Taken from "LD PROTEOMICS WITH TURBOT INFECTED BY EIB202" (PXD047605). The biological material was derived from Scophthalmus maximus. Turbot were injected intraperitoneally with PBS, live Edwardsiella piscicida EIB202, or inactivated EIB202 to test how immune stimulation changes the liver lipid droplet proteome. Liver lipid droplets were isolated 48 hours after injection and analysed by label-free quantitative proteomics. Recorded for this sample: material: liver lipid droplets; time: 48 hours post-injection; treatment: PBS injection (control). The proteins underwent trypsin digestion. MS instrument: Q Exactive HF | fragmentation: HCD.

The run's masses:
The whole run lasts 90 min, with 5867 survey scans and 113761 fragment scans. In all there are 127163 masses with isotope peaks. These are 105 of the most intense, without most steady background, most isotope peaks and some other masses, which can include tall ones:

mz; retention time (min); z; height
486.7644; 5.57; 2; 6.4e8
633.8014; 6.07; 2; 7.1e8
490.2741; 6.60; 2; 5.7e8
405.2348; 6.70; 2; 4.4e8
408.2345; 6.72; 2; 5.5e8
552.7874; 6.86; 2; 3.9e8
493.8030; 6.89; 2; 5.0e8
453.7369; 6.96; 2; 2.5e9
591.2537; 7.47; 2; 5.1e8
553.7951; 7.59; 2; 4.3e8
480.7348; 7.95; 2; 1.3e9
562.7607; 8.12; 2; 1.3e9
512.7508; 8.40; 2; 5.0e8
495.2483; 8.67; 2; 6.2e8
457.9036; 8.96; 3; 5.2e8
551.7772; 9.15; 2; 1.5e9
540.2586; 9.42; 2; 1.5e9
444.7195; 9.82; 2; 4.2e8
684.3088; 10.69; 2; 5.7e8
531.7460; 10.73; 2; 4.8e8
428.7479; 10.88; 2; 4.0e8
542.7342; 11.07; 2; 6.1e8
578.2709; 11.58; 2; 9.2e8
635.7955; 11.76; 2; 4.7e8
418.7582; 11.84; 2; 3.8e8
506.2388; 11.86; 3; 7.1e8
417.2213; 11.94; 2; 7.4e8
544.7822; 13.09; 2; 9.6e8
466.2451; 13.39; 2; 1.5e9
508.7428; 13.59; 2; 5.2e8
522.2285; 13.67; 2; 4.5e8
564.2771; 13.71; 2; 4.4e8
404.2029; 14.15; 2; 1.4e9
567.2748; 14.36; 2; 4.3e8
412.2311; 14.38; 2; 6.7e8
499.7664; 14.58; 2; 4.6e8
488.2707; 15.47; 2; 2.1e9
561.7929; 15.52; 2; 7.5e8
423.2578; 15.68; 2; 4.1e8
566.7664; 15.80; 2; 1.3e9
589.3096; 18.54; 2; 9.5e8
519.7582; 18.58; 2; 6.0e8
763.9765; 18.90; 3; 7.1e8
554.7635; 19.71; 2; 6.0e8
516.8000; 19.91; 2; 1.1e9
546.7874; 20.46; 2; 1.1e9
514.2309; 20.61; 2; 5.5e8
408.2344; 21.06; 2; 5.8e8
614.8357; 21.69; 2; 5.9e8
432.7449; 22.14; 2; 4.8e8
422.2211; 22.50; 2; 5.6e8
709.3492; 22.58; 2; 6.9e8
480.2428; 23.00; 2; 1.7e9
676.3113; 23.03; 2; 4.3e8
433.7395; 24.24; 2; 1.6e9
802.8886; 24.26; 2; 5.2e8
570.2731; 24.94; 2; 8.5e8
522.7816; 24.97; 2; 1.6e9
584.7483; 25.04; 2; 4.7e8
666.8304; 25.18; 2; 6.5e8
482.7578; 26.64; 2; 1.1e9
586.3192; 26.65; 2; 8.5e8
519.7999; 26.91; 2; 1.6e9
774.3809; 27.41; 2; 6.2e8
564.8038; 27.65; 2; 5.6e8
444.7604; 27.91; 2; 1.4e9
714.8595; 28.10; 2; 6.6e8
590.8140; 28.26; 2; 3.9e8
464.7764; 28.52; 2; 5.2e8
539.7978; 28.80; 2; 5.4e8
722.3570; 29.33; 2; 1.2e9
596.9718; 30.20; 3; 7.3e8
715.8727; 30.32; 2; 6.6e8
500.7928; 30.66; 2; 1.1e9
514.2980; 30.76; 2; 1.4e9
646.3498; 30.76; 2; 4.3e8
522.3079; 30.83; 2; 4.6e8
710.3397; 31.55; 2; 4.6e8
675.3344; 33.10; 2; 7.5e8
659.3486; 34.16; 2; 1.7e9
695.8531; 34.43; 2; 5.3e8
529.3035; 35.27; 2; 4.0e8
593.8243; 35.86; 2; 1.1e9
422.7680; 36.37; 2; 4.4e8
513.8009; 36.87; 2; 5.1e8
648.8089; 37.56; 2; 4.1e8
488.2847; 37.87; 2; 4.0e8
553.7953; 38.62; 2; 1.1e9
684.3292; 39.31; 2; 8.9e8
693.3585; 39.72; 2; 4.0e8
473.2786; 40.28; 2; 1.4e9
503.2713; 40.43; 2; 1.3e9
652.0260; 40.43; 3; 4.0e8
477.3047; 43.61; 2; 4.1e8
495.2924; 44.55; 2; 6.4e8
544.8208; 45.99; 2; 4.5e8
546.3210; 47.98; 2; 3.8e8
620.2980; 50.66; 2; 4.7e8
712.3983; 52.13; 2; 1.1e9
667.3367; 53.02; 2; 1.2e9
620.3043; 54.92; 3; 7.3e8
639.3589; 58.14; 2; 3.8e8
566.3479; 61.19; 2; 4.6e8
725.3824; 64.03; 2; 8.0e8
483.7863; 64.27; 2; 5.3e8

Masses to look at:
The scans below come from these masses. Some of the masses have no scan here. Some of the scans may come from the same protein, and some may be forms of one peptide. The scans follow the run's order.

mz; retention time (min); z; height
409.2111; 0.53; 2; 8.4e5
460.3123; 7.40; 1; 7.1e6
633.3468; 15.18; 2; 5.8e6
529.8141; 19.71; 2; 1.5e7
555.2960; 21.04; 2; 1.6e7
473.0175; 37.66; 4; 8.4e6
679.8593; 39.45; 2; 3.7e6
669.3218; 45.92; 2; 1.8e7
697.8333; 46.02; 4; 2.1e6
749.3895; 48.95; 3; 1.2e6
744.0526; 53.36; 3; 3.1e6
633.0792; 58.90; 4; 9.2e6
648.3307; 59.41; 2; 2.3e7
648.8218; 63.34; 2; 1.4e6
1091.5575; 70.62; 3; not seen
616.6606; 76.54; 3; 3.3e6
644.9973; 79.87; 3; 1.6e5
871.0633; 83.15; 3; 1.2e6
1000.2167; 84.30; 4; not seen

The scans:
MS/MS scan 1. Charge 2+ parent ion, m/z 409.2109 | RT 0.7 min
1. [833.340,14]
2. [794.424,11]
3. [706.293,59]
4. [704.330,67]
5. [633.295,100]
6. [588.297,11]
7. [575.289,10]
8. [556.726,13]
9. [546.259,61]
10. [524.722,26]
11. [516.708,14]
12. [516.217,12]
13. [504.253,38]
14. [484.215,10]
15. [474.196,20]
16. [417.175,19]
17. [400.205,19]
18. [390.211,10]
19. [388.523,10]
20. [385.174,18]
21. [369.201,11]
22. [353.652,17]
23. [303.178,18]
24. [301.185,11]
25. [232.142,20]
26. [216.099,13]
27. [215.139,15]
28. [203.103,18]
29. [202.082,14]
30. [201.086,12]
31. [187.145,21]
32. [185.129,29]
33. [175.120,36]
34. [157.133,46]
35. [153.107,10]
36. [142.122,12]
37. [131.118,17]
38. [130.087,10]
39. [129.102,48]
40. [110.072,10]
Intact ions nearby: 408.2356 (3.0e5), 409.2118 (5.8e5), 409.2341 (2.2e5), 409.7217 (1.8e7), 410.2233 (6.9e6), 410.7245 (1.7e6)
What each peak is:
| m/z | ion |
|---|---|
| 157.133 | a2 |
| 175.120 | y1 |
| 185.129 | b2 |
| 303.178 | y2 |
| 390.211 | y3 |
| 400.205 | precursor-H2O 2+ |
| 504.253 | y4 |
| 633.295 | y5 |
| 704.330 | y6 |
Match: LAENSQR
Assignment confidence: almost certain
Source protein: Ornithine aminotransferase (OAT, A0A2U9CTF9)

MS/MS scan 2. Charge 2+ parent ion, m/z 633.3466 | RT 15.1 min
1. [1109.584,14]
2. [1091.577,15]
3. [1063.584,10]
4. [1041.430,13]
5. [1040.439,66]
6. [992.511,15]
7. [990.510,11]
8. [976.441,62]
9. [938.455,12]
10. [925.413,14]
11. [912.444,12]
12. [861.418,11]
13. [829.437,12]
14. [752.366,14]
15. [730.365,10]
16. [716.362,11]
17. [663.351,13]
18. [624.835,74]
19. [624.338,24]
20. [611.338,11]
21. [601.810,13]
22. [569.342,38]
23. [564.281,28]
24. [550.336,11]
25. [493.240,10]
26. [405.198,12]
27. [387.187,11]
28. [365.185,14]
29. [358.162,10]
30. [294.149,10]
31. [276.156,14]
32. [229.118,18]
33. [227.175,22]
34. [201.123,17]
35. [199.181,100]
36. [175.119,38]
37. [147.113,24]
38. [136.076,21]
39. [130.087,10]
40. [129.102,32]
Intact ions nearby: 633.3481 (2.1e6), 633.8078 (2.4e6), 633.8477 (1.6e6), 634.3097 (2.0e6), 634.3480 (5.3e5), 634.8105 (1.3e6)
What each peak is:
| m/z | ion |
|---|---|
| 136.076 | imm(Y) |
| 175.119 | y1 |
| 550.336 | y4 |
| 624.338 | precursor-H2O 2+ |
| 624.835 | precursor-NH3 2+ |
| 716.362 | b6 |
| 829.437 | b7 |
| 992.511 | b8 |
| 1063.584 | a9 |
| 1091.577 | b9 |
| 1109.584 | y9 |
Match: RLTSEEIYVR
Assignment confidence: highly likely
Source protein: Ornithine aminotransferase (OAT, A0A2U9CTF9)
Likely also present: LIDDM(ox)VAQAM(ox)K/2 at m/z 633.81, with y1 147.113, b2 227.175, y2 294.149, y3 365.185, y5 564.281, y6 663.351, y8 925.413, y9 1040.439

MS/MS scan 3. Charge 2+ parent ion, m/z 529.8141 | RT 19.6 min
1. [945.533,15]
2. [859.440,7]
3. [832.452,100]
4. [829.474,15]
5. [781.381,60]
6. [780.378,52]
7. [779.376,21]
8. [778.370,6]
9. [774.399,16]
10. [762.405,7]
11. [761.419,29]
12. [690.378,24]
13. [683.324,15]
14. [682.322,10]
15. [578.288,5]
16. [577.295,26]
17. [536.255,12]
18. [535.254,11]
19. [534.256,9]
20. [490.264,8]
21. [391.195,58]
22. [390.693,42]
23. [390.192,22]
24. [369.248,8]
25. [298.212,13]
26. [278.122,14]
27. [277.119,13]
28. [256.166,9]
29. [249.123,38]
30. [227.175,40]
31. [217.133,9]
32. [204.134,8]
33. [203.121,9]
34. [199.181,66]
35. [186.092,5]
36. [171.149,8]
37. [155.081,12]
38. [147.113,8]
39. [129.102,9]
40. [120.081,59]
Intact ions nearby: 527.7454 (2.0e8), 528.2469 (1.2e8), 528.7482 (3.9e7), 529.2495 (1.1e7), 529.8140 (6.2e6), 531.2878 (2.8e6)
What each peak is:
| m/z | ion |
|---|---|
| 129.102 | y1-H2O |
| 147.113 | y1 |
| 199.181 | a2 |
| 227.175 | b2 |
| 256.166 | internal LAA |
| 298.212 | b3 |
| 369.248 | b4 |
| 490.264 | y5 |
| 577.295 | y6 |
| 690.378 | y7 |
| 761.419 | y8 |
| 832.452 | y9 |
| 945.533 | y10 |
Match: ILAALSGQASK
Assignment confidence: almost certain
Source protein: Ornithine aminotransferase (OAT, A0A2U9CTF9)

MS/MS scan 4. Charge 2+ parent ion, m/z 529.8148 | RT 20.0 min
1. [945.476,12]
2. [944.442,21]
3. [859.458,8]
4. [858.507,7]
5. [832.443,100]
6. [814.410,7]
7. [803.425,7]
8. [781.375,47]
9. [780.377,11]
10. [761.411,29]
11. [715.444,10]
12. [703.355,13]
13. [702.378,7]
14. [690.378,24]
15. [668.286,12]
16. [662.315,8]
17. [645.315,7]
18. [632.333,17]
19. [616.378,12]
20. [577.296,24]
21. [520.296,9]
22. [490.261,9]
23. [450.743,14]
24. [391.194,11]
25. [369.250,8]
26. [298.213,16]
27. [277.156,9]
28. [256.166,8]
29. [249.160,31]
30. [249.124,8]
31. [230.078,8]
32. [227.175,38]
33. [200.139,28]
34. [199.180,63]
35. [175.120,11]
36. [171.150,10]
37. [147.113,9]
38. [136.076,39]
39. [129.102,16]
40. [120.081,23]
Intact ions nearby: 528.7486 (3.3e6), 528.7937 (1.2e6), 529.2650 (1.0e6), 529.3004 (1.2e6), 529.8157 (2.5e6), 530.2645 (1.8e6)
The same precursor as scan 3 and at about the same time. Recurring here: scan 3's b3, b4, y1, y5, y6, y7, y8 and y9.
What each peak is:
| m/z | ion |
|---|---|
| 129.102 | y1-H2O |
| 147.113 | y1 |
| 199.180 | a2 |
| 227.175 | b2 |
| 256.166 | internal LAA |
| 298.213 | b3 |
| 369.250 | b4 |
| 490.261 | y5 |
| 577.296 | y6 |
| 690.378 | y7 |
| 761.411 | y8 |
| 832.443 | y9 |
Match: ILAALSGQASK
Assignment confidence: almost certain
Source protein: Ornithine aminotransferase (OAT, A0A2U9CTF9)

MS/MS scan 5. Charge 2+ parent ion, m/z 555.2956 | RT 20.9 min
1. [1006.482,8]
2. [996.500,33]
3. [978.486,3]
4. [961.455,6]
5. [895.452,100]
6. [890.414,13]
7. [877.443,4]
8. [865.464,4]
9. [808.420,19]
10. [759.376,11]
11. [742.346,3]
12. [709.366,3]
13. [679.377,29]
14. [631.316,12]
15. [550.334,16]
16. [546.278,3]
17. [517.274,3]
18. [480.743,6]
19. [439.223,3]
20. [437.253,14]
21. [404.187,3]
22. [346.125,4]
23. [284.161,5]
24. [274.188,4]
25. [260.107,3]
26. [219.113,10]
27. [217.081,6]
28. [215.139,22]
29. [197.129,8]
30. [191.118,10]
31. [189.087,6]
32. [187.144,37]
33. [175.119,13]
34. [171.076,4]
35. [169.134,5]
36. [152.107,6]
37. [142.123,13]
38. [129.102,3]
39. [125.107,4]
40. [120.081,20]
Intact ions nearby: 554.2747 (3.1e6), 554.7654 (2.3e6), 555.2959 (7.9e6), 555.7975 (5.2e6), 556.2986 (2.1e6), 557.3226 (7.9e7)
What each peak is:
| m/z | ion |
|---|---|
| 171.076 | internal TS-H2O |
| 175.119 | y1 |
| 187.144 | a2 |
| 189.087 | internal TS |
| 197.129 | b2-H2O |
| 215.139 | b2 |
| 217.081 | internal SE |
| 274.188 | y2 |
| 284.161 | b3-H2O |
| 346.125 | internal SEE |
| 437.253 | y3 |
| 439.223 | y7-H2O 2+ |
| 550.334 | y4 |
| 679.377 | y5 |
| 808.420 | y6 |
| 877.443 | y7-H2O |
| 895.452 | y7 |
| 978.486 | y8-H2O |
| 996.500 | y8 |
Match: LTSEEIYVR
Assignment confidence: almost certain
Source protein: Ornithine aminotransferase (OAT, A0A2U9CTF9)
Likely also present: FAMQNLNDR/2 at m/z 554.76, with b2 219.113, y3 404.187, y4 517.274, y5 631.316, y6 759.376, y7 890.414, y8 961.455

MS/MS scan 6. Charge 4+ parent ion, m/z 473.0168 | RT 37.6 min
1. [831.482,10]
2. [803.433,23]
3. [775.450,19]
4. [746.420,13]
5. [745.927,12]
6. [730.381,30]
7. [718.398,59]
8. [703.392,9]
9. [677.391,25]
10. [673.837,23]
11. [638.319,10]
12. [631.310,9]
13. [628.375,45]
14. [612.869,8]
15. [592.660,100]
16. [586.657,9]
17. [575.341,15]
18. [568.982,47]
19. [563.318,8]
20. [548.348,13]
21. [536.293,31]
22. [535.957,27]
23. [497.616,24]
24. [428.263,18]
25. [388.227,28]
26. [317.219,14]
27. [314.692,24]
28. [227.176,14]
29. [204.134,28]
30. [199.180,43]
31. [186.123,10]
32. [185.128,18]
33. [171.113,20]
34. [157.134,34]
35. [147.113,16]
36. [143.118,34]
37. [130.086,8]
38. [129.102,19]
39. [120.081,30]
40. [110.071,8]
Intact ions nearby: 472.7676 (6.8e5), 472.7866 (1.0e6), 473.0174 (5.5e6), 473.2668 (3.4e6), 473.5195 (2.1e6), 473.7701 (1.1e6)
What each peak is:
| m/z | ion |
|---|---|
| 110.071 | imm(H) |
| 129.102 | y1-H2O |
| 130.086 | y1-NH3 |
| 143.118 | internal AV-CO |
| 147.113 | y1 |
| 157.134 | a2 |
| 171.113 | internal AV |
| 185.128 | b2 |
| 186.123 | y2-H2O |
| 199.180 | internal IL-CO |
| 204.134 | y2 |
| 227.176 | internal IL |
| 317.219 | y3 |
| 497.616 | y13 3+ |
| 535.957 | y14 3+ |
| 536.293 | y14 3+ isotope |
| 548.348 | y10 2+ |
| 568.982 | y15 3+ |
| 592.660 | y16 3+ |
| 612.869 | y11 2+ |
| 631.310 | b11 2+ |
| 677.391 | y12 2+ |
| 730.381 | b13 2+ |
| 745.927 | y13 2+ |
| 803.433 | y14 2+ |
Match: LAVDHEEVRPDVVILGK
Assignment confidence: almost certain
Source protein: Ornithine aminotransferase (OAT, A0A2U9CTF9)

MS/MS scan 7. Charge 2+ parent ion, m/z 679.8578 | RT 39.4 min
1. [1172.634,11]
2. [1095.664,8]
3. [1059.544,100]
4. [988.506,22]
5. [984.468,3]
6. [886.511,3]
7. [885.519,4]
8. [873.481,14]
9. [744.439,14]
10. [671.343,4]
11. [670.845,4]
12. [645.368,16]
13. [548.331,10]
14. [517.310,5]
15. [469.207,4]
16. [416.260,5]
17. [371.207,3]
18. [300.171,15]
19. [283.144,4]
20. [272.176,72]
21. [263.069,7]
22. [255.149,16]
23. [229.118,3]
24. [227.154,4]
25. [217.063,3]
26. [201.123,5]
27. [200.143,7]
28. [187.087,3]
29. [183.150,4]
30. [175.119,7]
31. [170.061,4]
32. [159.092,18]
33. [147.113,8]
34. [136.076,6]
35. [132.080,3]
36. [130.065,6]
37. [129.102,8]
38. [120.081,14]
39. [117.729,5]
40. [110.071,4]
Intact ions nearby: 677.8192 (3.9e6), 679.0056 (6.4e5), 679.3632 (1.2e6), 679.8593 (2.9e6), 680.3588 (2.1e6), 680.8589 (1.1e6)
What each peak is:
| m/z | ion |
|---|---|
| 159.092 | imm(W) |
| 175.119 | y1 |
| 201.123 | internal EV-CO |
| 229.118 | internal EV |
| 272.176 | a2 |
| 300.171 | b2 |
| 371.207 | b3 |
| 416.260 | y4 |
| 517.310 | y5 |
| 645.368 | y6 |
| 670.845 | precursor-H2O 2+ |
| 671.343 | precursor-NH3 2+ |
| 744.439 | y7 |
| 873.481 | y8 |
| 988.506 | y9 |
| 1059.544 | y10 |
| 1172.634 | y11 |
Match: WIADEVQTGLAR
Assignment confidence: almost certain
Source protein: Ornithine aminotransferase (OAT, A0A2U9CTF9)

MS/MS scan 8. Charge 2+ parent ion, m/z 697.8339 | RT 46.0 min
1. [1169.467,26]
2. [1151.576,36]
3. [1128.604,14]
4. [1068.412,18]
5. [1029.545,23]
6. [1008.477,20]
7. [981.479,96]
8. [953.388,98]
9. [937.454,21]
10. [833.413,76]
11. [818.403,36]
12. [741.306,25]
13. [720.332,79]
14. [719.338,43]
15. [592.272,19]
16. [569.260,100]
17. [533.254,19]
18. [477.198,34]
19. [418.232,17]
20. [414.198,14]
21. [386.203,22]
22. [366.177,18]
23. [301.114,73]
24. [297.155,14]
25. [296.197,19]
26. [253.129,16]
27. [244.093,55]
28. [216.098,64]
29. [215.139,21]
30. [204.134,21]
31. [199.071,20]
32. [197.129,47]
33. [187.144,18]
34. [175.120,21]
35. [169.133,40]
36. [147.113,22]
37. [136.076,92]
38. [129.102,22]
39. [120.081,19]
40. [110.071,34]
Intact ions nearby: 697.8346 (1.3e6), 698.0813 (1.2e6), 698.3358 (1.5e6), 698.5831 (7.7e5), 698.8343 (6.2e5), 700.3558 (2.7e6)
What each peak is:
| m/z | ion |
|---|---|
| 129.102 | y1-H2O |
| 136.076 | imm(Y) |
| 147.113 | y1 |
| 204.134 | y2 |
| 216.098 | a2 |
| 244.093 | b2 |
| 301.114 | b3 |
| 386.203 | a4 |
| 414.198 | b4 |
| 418.232 | y4 |
| 533.254 | y5 |
| 719.338 | y6 |
| 818.403 | y7 |
| 1151.576 | y10 |
Match: (cam)-GEGIYVWDVDGK
Assignment confidence: about even
Other possibilities: GE(cam)GIYVWDVDGK - less likely
Source protein: Ornithine aminotransferase (OAT, A0A2U9CTF9), if the peptide is right

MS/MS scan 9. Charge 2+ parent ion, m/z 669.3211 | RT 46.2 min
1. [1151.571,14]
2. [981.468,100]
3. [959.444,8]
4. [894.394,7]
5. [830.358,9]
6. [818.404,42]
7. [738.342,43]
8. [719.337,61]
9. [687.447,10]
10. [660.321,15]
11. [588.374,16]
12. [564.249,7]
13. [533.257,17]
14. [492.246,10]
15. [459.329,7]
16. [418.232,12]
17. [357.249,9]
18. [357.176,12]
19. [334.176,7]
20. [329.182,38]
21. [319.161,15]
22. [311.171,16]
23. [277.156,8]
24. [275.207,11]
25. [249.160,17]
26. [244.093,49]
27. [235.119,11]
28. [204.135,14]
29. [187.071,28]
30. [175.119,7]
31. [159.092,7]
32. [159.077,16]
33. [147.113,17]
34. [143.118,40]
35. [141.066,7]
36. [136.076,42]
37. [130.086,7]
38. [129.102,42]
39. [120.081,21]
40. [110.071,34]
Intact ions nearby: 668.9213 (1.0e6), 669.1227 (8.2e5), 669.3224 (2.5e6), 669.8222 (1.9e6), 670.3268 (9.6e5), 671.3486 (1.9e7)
What each peak is:
| m/z | ion |
|---|---|
| 129.102 | y1-H2O |
| 130.086 | y1-NH3 |
| 136.076 | imm(Y) |
| 147.113 | y1 |
| 159.077 | a2 |
| 159.092 | imm(W) |
| 187.071 | b2 |
| 204.135 | y2 |
| 244.093 | b3 |
| 249.160 | internal IY-CO |
| 277.156 | internal IY |
| 319.161 | y3 |
| 329.182 | a4 |
| 334.176 | internal GIY |
| 357.176 | b4 |
| 418.232 | y4 |
| 533.257 | y5 |
| 564.249 | internal YVWD |
| 660.321 | precursor-H2O 2+ |
| 719.337 | y6 |
| 818.404 | y7 |
| 981.468 | y8 |
| 1151.571 | y10 |
Match: GEGIYVWDVDGK
Assignment confidence: almost certain
Source protein: Ornithine aminotransferase (OAT, A0A2U9CTF9)

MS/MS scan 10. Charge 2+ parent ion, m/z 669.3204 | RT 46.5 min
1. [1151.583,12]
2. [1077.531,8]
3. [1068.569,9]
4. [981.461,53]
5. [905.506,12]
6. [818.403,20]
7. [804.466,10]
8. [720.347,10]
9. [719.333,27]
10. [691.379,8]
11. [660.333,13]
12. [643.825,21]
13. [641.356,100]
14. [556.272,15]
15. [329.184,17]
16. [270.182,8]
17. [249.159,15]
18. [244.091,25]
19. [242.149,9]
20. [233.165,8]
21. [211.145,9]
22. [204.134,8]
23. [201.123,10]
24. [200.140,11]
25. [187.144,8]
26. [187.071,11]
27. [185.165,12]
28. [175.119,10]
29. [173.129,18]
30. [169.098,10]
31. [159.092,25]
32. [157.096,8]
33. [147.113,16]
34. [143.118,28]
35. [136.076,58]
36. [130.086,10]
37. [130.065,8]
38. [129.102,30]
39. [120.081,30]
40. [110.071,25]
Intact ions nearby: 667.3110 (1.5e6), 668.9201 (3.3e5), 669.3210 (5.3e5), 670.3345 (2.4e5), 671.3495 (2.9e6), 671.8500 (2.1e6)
Same precursor as scan 9 and at about the same time. The peaks in common include scan 9's b2, b3, y1, y2, y6, y7, y8 and y10.
What each peak is:
| m/z | ion |
|---|---|
| 129.102 | y1-H2O |
| 130.086 | y1-NH3 |
| 136.076 | imm(Y) |
| 147.113 | y1 |
| 159.092 | imm(W) |
| 187.071 | b2 |
| 204.134 | y2 |
| 244.091 | b3 |
| 719.333 | y6 |
| 818.403 | y7 |
| 981.461 | y8 |
| 1077.531 | y9-NH3 |
| 1151.583 | y10 |
Match: GEGIYVWDVDGK
Assignment confidence: almost certain
Source protein: Ornithine aminotransferase (OAT, A0A2U9CTF9)

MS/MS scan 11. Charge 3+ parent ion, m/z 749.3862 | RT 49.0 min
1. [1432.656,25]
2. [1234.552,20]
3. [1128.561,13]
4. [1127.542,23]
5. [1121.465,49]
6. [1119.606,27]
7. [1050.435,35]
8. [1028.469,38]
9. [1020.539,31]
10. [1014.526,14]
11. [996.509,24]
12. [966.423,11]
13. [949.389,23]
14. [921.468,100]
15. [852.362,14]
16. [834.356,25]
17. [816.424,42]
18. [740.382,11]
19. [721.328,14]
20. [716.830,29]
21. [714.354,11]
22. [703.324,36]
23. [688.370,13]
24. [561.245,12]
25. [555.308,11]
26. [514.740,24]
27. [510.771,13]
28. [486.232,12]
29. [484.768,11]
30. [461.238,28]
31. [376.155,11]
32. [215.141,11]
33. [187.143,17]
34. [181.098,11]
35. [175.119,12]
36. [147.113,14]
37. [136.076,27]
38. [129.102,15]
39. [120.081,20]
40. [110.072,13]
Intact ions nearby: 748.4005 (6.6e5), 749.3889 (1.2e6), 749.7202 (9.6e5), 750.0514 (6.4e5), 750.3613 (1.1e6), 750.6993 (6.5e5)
What each peak is:
| m/z | ion |
|---|---|
| 129.102 | y1-H2O |
| 136.076 | imm(Y) |
| 147.113 | y1 |
| 376.155 | b3 |
| 461.238 | y8 2+ |
| 510.771 | y9 2+ |
| 714.354 | b6 |
| 921.468 | y8 |
| 1020.539 | y9 |
| 1028.469 | b10 |
| 1119.606 | y10 |
| 1127.542 | b11 |
Match: M(ox)VEPIQGEAGVVVPDQGYLTK
Assignment confidence: highly likely
Source protein: Ornithine aminotransferase (OAT, A0A2U9CTF9)

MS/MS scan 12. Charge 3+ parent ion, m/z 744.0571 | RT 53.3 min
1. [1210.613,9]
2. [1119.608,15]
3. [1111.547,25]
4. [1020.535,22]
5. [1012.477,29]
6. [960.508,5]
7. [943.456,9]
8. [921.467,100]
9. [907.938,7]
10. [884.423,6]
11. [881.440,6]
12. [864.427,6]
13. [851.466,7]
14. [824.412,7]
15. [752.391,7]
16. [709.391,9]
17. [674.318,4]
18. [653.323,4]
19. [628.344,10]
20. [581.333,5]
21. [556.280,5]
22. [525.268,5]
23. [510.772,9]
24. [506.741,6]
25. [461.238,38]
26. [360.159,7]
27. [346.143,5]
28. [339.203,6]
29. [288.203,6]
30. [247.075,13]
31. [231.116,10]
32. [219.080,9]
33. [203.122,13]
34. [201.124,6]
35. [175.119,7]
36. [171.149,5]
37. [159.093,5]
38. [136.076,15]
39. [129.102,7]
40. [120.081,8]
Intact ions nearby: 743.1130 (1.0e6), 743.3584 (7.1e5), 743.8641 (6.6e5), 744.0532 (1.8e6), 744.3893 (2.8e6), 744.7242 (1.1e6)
Relative to scan 11, this peptide measures about 15.99 Da lighter. The peaks in common include scan 11's y8, y8 2+, y9, y9 2+ and y10. Shifted by that mass: scan 11's b3 to 360.159, b10 to 1012.477, b11 to 1111.547.
What each peak is:
| m/z | ion |
|---|---|
| 129.102 | y1-H2O |
| 136.076 | imm(Y) |
| 203.122 | a2 |
| 231.116 | b2 |
| 339.203 | internal PIQ |
| 360.159 | b3 |
| 461.238 | y8 2+ |
| 510.772 | y9 2+ |
| 525.268 | internal PIQGE |
| 581.333 | y5 |
| 674.318 | internal PDQGYL |
| 709.391 | y6 |
| 824.412 | y7 |
| 884.423 | b8 |
| 921.467 | y8 |
| 1012.477 | b10 |
| 1020.535 | y9 |
| 1111.547 | b11 |
| 1119.608 | y10 |
| 1210.613 | b12 |
Match: MVEPIQGEAGVVVPDQGYLTK
Assignment confidence: almost certain
Source protein: Ornithine aminotransferase (OAT, A0A2U9CTF9)

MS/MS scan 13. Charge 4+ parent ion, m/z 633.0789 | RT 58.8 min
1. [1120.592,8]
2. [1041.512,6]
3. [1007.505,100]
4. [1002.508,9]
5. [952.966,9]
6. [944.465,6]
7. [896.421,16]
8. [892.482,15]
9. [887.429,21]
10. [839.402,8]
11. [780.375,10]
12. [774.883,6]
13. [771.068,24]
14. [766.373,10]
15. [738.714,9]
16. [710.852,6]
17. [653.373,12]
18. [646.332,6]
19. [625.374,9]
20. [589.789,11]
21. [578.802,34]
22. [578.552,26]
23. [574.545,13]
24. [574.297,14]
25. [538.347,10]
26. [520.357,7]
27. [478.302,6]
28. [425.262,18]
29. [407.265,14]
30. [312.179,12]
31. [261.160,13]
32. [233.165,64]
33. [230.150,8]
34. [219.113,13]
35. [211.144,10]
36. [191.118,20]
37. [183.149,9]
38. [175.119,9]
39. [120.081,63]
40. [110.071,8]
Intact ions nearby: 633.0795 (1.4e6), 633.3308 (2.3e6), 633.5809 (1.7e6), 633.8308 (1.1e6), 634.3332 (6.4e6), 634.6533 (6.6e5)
What each peak is:
| m/z | ion |
|---|---|
| 110.071 | imm(H) |
| 120.081 | imm(F) |
| 175.119 | y1 |
| 183.149 | internal PL-CO |
| 191.118 | a2 |
| 211.144 | internal PL |
| 219.113 | b2 |
| 261.160 | y4-NH3 2+ |
| 312.179 | y2 |
| 407.265 | internal PPLV |
| 425.262 | y3 |
| 538.347 | y4 |
| 578.552 | y19 4+ |
| 578.802 | y19 4+ isotope |
| 589.789 | y9 2+ |
| 625.374 | b6 |
| 646.332 | y10 2+ |
| 653.373 | y5 |
| 710.852 | y11 2+ |
| 738.714 | y18 3+ |
| 766.373 | y12-NH3 2+ |
| 771.068 | y19 3+ |
| 774.883 | y12 2+ |
| 839.402 | y13 2+ |
| 887.429 | y14-H2O 2+ |
| 896.421 | y14 2+ |
| 944.465 | y15-NH3 2+ |
| 952.966 | y15 2+ |
| 1002.508 | y16 2+ |
| 1041.512 | y8 |
Match: FAPPLVINEQELHEC(cam)VDIIHR
Assignment confidence: almost certain
Source protein: Ornithine aminotransferase (OAT, A0A2U9CTF9)

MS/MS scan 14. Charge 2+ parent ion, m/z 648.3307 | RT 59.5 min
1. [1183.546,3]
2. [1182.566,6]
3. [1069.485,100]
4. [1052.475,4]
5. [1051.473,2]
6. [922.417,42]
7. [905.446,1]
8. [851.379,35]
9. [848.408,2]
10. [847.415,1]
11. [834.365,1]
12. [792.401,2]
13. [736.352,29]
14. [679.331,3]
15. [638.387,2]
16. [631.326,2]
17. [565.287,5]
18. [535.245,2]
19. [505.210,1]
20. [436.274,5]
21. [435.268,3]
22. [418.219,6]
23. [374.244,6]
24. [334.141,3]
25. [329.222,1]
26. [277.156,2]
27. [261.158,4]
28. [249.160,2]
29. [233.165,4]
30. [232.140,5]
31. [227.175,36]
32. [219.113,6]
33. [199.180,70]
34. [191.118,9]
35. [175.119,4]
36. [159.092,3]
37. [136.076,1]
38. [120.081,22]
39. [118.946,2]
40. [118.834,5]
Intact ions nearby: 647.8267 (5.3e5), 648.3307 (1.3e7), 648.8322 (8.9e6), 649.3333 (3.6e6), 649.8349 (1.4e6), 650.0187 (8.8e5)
What each peak is:
| m/z | ion |
|---|---|
| 120.081 | imm(F) |
| 159.092 | imm(W) |
| 175.119 | y1 |
| 191.118 | internal FA-CO |
| 199.180 | a2 |
| 219.113 | internal FA |
| 227.175 | b2 |
| 232.140 | y2 |
| 233.165 | internal IF-CO |
| 261.158 | internal IF |
| 334.141 | internal FAD |
| 374.244 | b3 |
| 418.219 | y3 |
| 535.245 | y9 2+ |
| 565.287 | y4 |
| 679.331 | y5 |
| 736.352 | y6 |
| 851.379 | y7 |
| 922.417 | y8 |
| 1051.473 | y9-H2O |
| 1069.485 | y9 |
| 1182.566 | y10 |
Match: IIFADGNFWGR
Assignment confidence: almost certain
Source protein: Ornithine aminotransferase (OAT, A0A2U9CTF9)

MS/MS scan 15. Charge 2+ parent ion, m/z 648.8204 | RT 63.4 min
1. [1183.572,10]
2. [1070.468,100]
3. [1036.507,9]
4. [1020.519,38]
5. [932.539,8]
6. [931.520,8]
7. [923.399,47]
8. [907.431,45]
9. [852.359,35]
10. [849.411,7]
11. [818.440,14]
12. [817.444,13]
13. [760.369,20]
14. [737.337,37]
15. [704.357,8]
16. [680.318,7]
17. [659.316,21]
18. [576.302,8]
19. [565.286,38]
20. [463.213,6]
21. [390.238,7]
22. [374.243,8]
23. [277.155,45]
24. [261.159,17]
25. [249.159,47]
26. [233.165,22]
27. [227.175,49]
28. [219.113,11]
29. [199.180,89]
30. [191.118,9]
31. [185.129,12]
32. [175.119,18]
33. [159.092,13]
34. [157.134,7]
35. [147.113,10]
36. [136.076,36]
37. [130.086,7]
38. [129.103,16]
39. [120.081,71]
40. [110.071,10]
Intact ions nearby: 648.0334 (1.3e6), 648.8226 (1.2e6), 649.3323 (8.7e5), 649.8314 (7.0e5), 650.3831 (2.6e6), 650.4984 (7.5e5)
Relative to scan 14, the neutral mass is about 0.98 Da heavier. The peaks in common include scan 14's b2, b3, y1 and y4. Moved by the same mass: that scan's y5 to 680.318, y6 to 737.337, y7 to 852.359, y8 to 923.399, y9 to 1070.468.
What each peak is:
| m/z | ion |
|---|---|
| 120.081 | imm(F) |
| 159.092 | imm(W) |
| 175.119 | y1 |
| 191.118 | internal FA-CO |
| 199.180 | a2 |
| 219.113 | internal FA |
| 227.175 | b2 |
| 233.165 | internal IF-CO |
| 261.159 | internal IF |
| 374.243 | b3 |
| 565.286 | y4 |
| 680.318 | y5 |
| 737.337 | y6 |
| 852.359 | y7 |
| 923.399 | y8 |
| 1070.468 | y9 |
Match: IIFADGN(deam)FWGR
Assignment confidence: almost certain
Source protein: Ornithine aminotransferase (OAT, A0A2U9CTF9)

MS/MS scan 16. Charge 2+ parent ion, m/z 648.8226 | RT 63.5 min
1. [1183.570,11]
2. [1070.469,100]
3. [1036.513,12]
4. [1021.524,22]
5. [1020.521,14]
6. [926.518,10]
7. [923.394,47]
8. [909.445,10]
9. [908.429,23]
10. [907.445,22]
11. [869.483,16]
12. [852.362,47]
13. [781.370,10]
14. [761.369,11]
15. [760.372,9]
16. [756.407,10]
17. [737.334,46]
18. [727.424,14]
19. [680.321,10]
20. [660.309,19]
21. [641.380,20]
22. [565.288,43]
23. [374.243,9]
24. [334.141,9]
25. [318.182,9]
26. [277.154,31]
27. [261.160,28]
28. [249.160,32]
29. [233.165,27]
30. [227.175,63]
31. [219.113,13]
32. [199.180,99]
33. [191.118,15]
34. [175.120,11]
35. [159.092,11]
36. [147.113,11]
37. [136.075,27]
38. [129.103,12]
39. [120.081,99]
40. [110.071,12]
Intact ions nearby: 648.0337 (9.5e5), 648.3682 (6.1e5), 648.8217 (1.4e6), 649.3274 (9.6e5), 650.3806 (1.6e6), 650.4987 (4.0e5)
Same precursor as scan 15 and at about the same time. The peaks in common include that scan's b3, y1, y4, y5, y6, y7, y8 and y9.
What each peak is:
| m/z | ion |
|---|---|
| 120.081 | imm(F) |
| 159.092 | imm(W) |
| 175.120 | y1 |
| 191.118 | internal FA-CO |
| 199.180 | a2 |
| 219.113 | internal FA |
| 227.175 | b2 |
| 233.165 | internal IF-CO |
| 261.160 | internal IF |
| 334.141 | internal FAD |
| 374.243 | b3 |
| 565.288 | y4 |
| 680.321 | y5 |
| 737.334 | y6 |
| 852.362 | y7 |
| 923.394 | y8 |
| 1070.469 | y9 |
Match: IIFADGN(deam)FWGR
Assignment confidence: almost certain
Source protein: Ornithine aminotransferase (OAT, A0A2U9CTF9)

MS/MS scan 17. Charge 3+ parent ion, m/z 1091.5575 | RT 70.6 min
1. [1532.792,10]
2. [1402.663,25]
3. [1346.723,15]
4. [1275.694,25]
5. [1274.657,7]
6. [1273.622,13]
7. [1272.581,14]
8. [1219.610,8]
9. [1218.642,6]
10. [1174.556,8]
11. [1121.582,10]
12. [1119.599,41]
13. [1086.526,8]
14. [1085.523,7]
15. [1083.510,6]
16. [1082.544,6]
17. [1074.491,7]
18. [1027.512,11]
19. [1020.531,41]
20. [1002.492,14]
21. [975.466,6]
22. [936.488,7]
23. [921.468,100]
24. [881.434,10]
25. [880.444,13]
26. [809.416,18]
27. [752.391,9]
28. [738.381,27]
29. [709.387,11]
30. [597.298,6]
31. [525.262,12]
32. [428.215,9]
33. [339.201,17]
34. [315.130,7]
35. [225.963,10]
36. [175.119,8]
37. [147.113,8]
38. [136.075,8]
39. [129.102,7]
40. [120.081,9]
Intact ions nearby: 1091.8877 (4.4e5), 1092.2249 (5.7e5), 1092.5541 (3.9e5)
Relative to scan 11, this peptide measures about 1026.51 Da heavier. The peaks in common include that scan's y1, y8, y9 and y10. Shifted by that mass: scan 11's b3 to 1402.663 (b13 here).
What each peak is:
| m/z | ion |
|---|---|
| 120.081 | imm(F) |
| 129.102 | y1-H2O |
| 136.075 | imm(Y) |
| 147.113 | y1 |
| 315.130 | internal QGE |
| 339.201 | internal PIQ |
| 428.215 | b4 |
| 525.262 | b5 |
| 709.387 | y6 |
| 738.381 | b7 |
| 809.416 | b8 |
| 880.444 | b9 |
| 921.468 | y8 |
| 1020.531 | y9 |
| 1027.512 | b10 |
| 1119.599 | y10 |
| 1174.556 | b11 |
| 1273.622 | b12 |
| 1275.694 | y12 |
| 1346.723 | y13 |
| 1402.663 | b13 |
| 1532.792 | y15 |
Match: ALQDPNVAAFM(ox)VEPIQGEAGVVVPDQGYLTK
Assignment confidence: almost certain
Source protein: Ornithine aminotransferase (OAT, A0A2U9CTF9)

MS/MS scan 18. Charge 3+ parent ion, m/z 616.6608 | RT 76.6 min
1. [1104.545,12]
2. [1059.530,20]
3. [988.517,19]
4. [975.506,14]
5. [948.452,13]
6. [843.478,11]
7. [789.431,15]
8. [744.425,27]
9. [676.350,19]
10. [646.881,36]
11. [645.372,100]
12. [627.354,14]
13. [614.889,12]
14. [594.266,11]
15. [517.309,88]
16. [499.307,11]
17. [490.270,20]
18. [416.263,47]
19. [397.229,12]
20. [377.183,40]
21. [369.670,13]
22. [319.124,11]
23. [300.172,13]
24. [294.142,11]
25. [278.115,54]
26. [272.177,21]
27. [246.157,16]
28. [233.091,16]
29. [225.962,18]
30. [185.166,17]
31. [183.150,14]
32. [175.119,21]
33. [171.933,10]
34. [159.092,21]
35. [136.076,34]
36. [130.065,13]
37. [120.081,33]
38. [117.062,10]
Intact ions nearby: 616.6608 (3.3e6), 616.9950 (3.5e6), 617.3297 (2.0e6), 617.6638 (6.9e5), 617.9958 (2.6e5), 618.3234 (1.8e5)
Against scan 7, this peptide measures about 489.26 Da heavier. The peaks in common include scan 7's y1, y4, y5, y6, y7, y9 and y10. Shifted by that mass: scan 7's b2 to 789.431 (b6 here).
What each peak is:
| m/z | ion |
|---|---|
| 136.076 | imm(Y) |
| 159.092 | imm(W) |
| 175.119 | y1 |
| 246.157 | y2 |
| 272.177 | internal LW-CO |
| 278.115 | b2 |
| 300.172 | internal LW |
| 377.183 | b3 |
| 416.263 | y4 |
| 490.270 | b4 |
| 499.307 | y5-H2O |
| 517.309 | y5 |
| 627.354 | y6-H2O |
| 645.372 | y6 |
| 676.350 | b5 |
| 744.425 | y7 |
| 789.431 | b6 |
| 975.506 | b8 |
| 988.517 | y9 |
| 1059.530 | y10 |
| 1104.545 | b9 |
Match: YNVLWIADEVQTGLAR
Assignment confidence: almost certain
Source protein: Ornithine aminotransferase (OAT, A0A2U9CTF9)

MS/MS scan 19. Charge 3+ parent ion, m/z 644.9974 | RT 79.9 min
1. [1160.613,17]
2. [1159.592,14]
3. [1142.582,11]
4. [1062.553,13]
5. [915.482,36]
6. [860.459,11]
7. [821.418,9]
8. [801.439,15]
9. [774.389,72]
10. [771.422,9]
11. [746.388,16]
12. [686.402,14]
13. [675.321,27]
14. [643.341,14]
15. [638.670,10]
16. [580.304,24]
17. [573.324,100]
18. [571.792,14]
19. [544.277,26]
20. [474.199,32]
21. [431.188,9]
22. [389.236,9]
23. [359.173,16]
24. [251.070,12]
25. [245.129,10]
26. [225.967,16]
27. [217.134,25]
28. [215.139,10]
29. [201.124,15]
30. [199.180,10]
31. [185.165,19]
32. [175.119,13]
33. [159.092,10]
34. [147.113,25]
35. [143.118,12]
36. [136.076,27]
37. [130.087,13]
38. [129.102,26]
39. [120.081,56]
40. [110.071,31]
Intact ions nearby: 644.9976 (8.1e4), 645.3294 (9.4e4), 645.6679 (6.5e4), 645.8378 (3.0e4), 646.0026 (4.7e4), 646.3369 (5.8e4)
What each peak is:
| m/z | ion |
|---|---|
| 120.081 | imm(F) |
| 129.102 | y1-H2O |
| 130.087 | y1-NH3 |
| 147.113 | y1 |
| 201.124 | internal SL |
| 217.134 | internal PF-CO |
| 245.129 | internal PF |
| 359.173 | internal PFN |
| 389.236 | y3 |
| 474.199 | internal PFND |
| 544.277 | internal PGFEL |
| 571.792 | y10-NH3 2+ |
| 573.324 | y5 |
| 580.304 | y10 2+ |
| 675.321 | b6 |
| 686.402 | y6 |
| 746.388 | a7 |
| 774.389 | b7 |
| 801.439 | y7 |
| 915.482 | y8 |
| 1062.553 | y9 |
| 1142.582 | y10-NH3 |
| 1159.592 | y10 |
Match: MPGFELVPFNDIPSLEK
Assignment confidence: almost certain
Source protein: Ornithine aminotransferase (OAT, A0A2U9CTF9)

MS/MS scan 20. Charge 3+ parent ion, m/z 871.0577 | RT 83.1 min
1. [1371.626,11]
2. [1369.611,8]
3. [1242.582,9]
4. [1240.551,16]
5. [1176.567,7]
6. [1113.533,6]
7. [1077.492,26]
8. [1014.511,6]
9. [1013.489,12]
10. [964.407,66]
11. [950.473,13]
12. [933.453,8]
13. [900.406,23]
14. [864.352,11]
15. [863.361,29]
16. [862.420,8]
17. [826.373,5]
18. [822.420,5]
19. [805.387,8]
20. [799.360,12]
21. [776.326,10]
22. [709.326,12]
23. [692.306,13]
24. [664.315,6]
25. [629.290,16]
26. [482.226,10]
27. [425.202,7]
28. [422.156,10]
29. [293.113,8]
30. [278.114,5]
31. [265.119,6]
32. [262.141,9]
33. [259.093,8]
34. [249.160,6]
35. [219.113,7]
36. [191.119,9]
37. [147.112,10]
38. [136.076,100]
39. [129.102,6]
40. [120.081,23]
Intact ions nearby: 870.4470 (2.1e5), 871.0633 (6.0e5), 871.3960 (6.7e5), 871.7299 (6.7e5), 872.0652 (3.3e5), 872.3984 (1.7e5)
What each peak is:
| m/z | ion |
|---|---|
| 120.081 | imm(F) |
| 129.102 | y1-H2O |
| 136.076 | imm(Y) |
| 147.112 | y1 |
| 191.119 | a2 |
| 219.113 | b2 |
| 259.093 | internal EE |
| 262.141 | y2 |
| 265.119 | internal YE-CO |
| 278.114 | internal YN |
| 293.113 | internal YE |
| 422.156 | internal YEE |
| 425.202 | y3 |
| 482.226 | y4 |
| 629.290 | y5 |
| 692.306 | b6-NH3 |
| 709.326 | b6 |
| 776.326 | y6 |
| 799.360 | y7-CH4SO |
| 805.387 | b7-NH3 |
| 822.420 | b7 |
| 862.420 | b8-NH3 |
| 863.361 | y7 |
| 900.406 | y8-CH4SO |
| 933.453 | b9-NH3 |
| 950.473 | b9 |
| 964.407 | y8 |
| 1013.489 | y9-CH4SO |
| 1077.492 | y9 |
| 1113.533 | b10 |
| 1240.551 | y10 |
| 1242.582 | b11 |
| 1369.611 | y11 |
| 1371.626 | b12 |
Match: AFYNNVLGAYEEYITSM(ox)FGYDK
Assignment confidence: almost certain
Source protein: Ornithine aminotransferase (OAT, A0A2U9CTF9)

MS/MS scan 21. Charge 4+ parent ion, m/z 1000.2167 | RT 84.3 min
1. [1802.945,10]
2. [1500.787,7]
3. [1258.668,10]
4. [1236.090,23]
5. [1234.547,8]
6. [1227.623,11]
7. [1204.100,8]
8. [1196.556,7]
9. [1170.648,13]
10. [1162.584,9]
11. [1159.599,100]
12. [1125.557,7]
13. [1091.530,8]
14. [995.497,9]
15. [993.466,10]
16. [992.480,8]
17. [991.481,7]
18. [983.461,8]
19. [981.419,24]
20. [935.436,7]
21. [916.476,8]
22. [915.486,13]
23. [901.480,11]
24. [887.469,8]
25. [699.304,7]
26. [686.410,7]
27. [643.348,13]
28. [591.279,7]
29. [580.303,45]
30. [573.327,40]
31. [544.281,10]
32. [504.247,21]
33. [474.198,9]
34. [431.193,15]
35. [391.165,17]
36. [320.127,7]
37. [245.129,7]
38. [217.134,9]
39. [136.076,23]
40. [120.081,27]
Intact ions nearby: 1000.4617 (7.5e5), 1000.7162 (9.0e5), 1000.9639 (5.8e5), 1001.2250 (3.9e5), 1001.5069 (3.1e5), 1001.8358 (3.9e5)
Against scan 19, this peptide measures about 2064.87 Da heavier. Shared peaks include scan 19's y5, y6, y8, y10 and y10 2+.
What each peak is:
| m/z | ion |
|---|---|
| 120.081 | imm(F) |
| 136.076 | imm(Y) |
| 217.134 | internal PF-CO |
| 245.129 | internal PF |
| 320.127 | b3 |
| 391.165 | b4 |
| 431.193 | internal PGFE |
| 474.198 | internal PFND |
| 504.247 | b5 |
| 544.281 | internal PGFEL |
| 573.327 | y5 |
| 580.303 | y10 2+ |
| 591.279 | b6 |
| 643.348 | internal PGFELV |
| 686.410 | y6 |
| 901.480 | y16 2+ |
| 915.486 | y8 |
| 981.419 | b10 |
| 1125.557 | y20 2+ |
| 1159.599 | y10 |
| 1227.623 | y22 2+ |
| 1234.547 | b13-H2O |
| 1258.668 | y11 |
| 1500.787 | y13 |
Match: TM(ox)AAISSSTDPSSYEGFGPFM(ox)PGFELVPFNDIPSLEK
Assignment confidence: highly likely
Source protein: Ornithine aminotransferase (OAT, A0A2U9CTF9)

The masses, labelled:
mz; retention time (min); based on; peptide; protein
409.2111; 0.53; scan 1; LAENSQR; OAT
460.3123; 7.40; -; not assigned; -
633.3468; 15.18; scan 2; RLTSEEIYVR; OAT
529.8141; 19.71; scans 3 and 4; ILAALSGQASK; OAT
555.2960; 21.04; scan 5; LTSEEIYVR; OAT
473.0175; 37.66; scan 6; LAVDHEEVRPDVVILGK; OAT
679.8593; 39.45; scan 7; WIADEVQTGLAR; OAT
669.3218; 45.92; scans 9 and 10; GEGIYVWDVDGK; OAT
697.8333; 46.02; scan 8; (cam)-GEGIYVWDVDGK (uncertain); OAT, if the peptide is right
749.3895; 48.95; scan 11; M(ox)VEPIQGEAGVVVPDQGYLTK; OAT
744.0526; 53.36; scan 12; MVEPIQGEAGVVVPDQGYLTK; OAT
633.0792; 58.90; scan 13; FAPPLVINEQELHEC(cam)VDIIHR; OAT
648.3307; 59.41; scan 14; IIFADGNFWGR; OAT
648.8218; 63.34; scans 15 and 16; IIFADGN(deam)FWGR; OAT
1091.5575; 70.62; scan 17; ALQDPNVAAFM(ox)VEPIQGEAGVVVPDQGYLTK; OAT
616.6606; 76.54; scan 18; YNVLWIADEVQTGLAR; OAT
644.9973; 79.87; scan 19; MPGFELVPFNDIPSLEK; OAT
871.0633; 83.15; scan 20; AFYNNVLGAYEEYITSM(ox)FGYDK; OAT
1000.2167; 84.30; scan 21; TM(ox)AAISSSTDPSSYEGFGPFM(ox)PGFELVPFNDIPSLEK; OAT

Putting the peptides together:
- Scans 1, 2, 3, 4, 5, 6, 7, 9, 10, 11, 12, 13, 14, 15, 16, 17, 18, 19, 20 and 21: 15 peptides of Ornithine aminotransferase (OAT, A0A2U9CTF9). These scans cover residues 43-52, 71-82, 103-113, 120-141, 176-254, 262-277, 282-298, 351-357 and 420-440 of its 445 residues. Scan 8 may belong here too.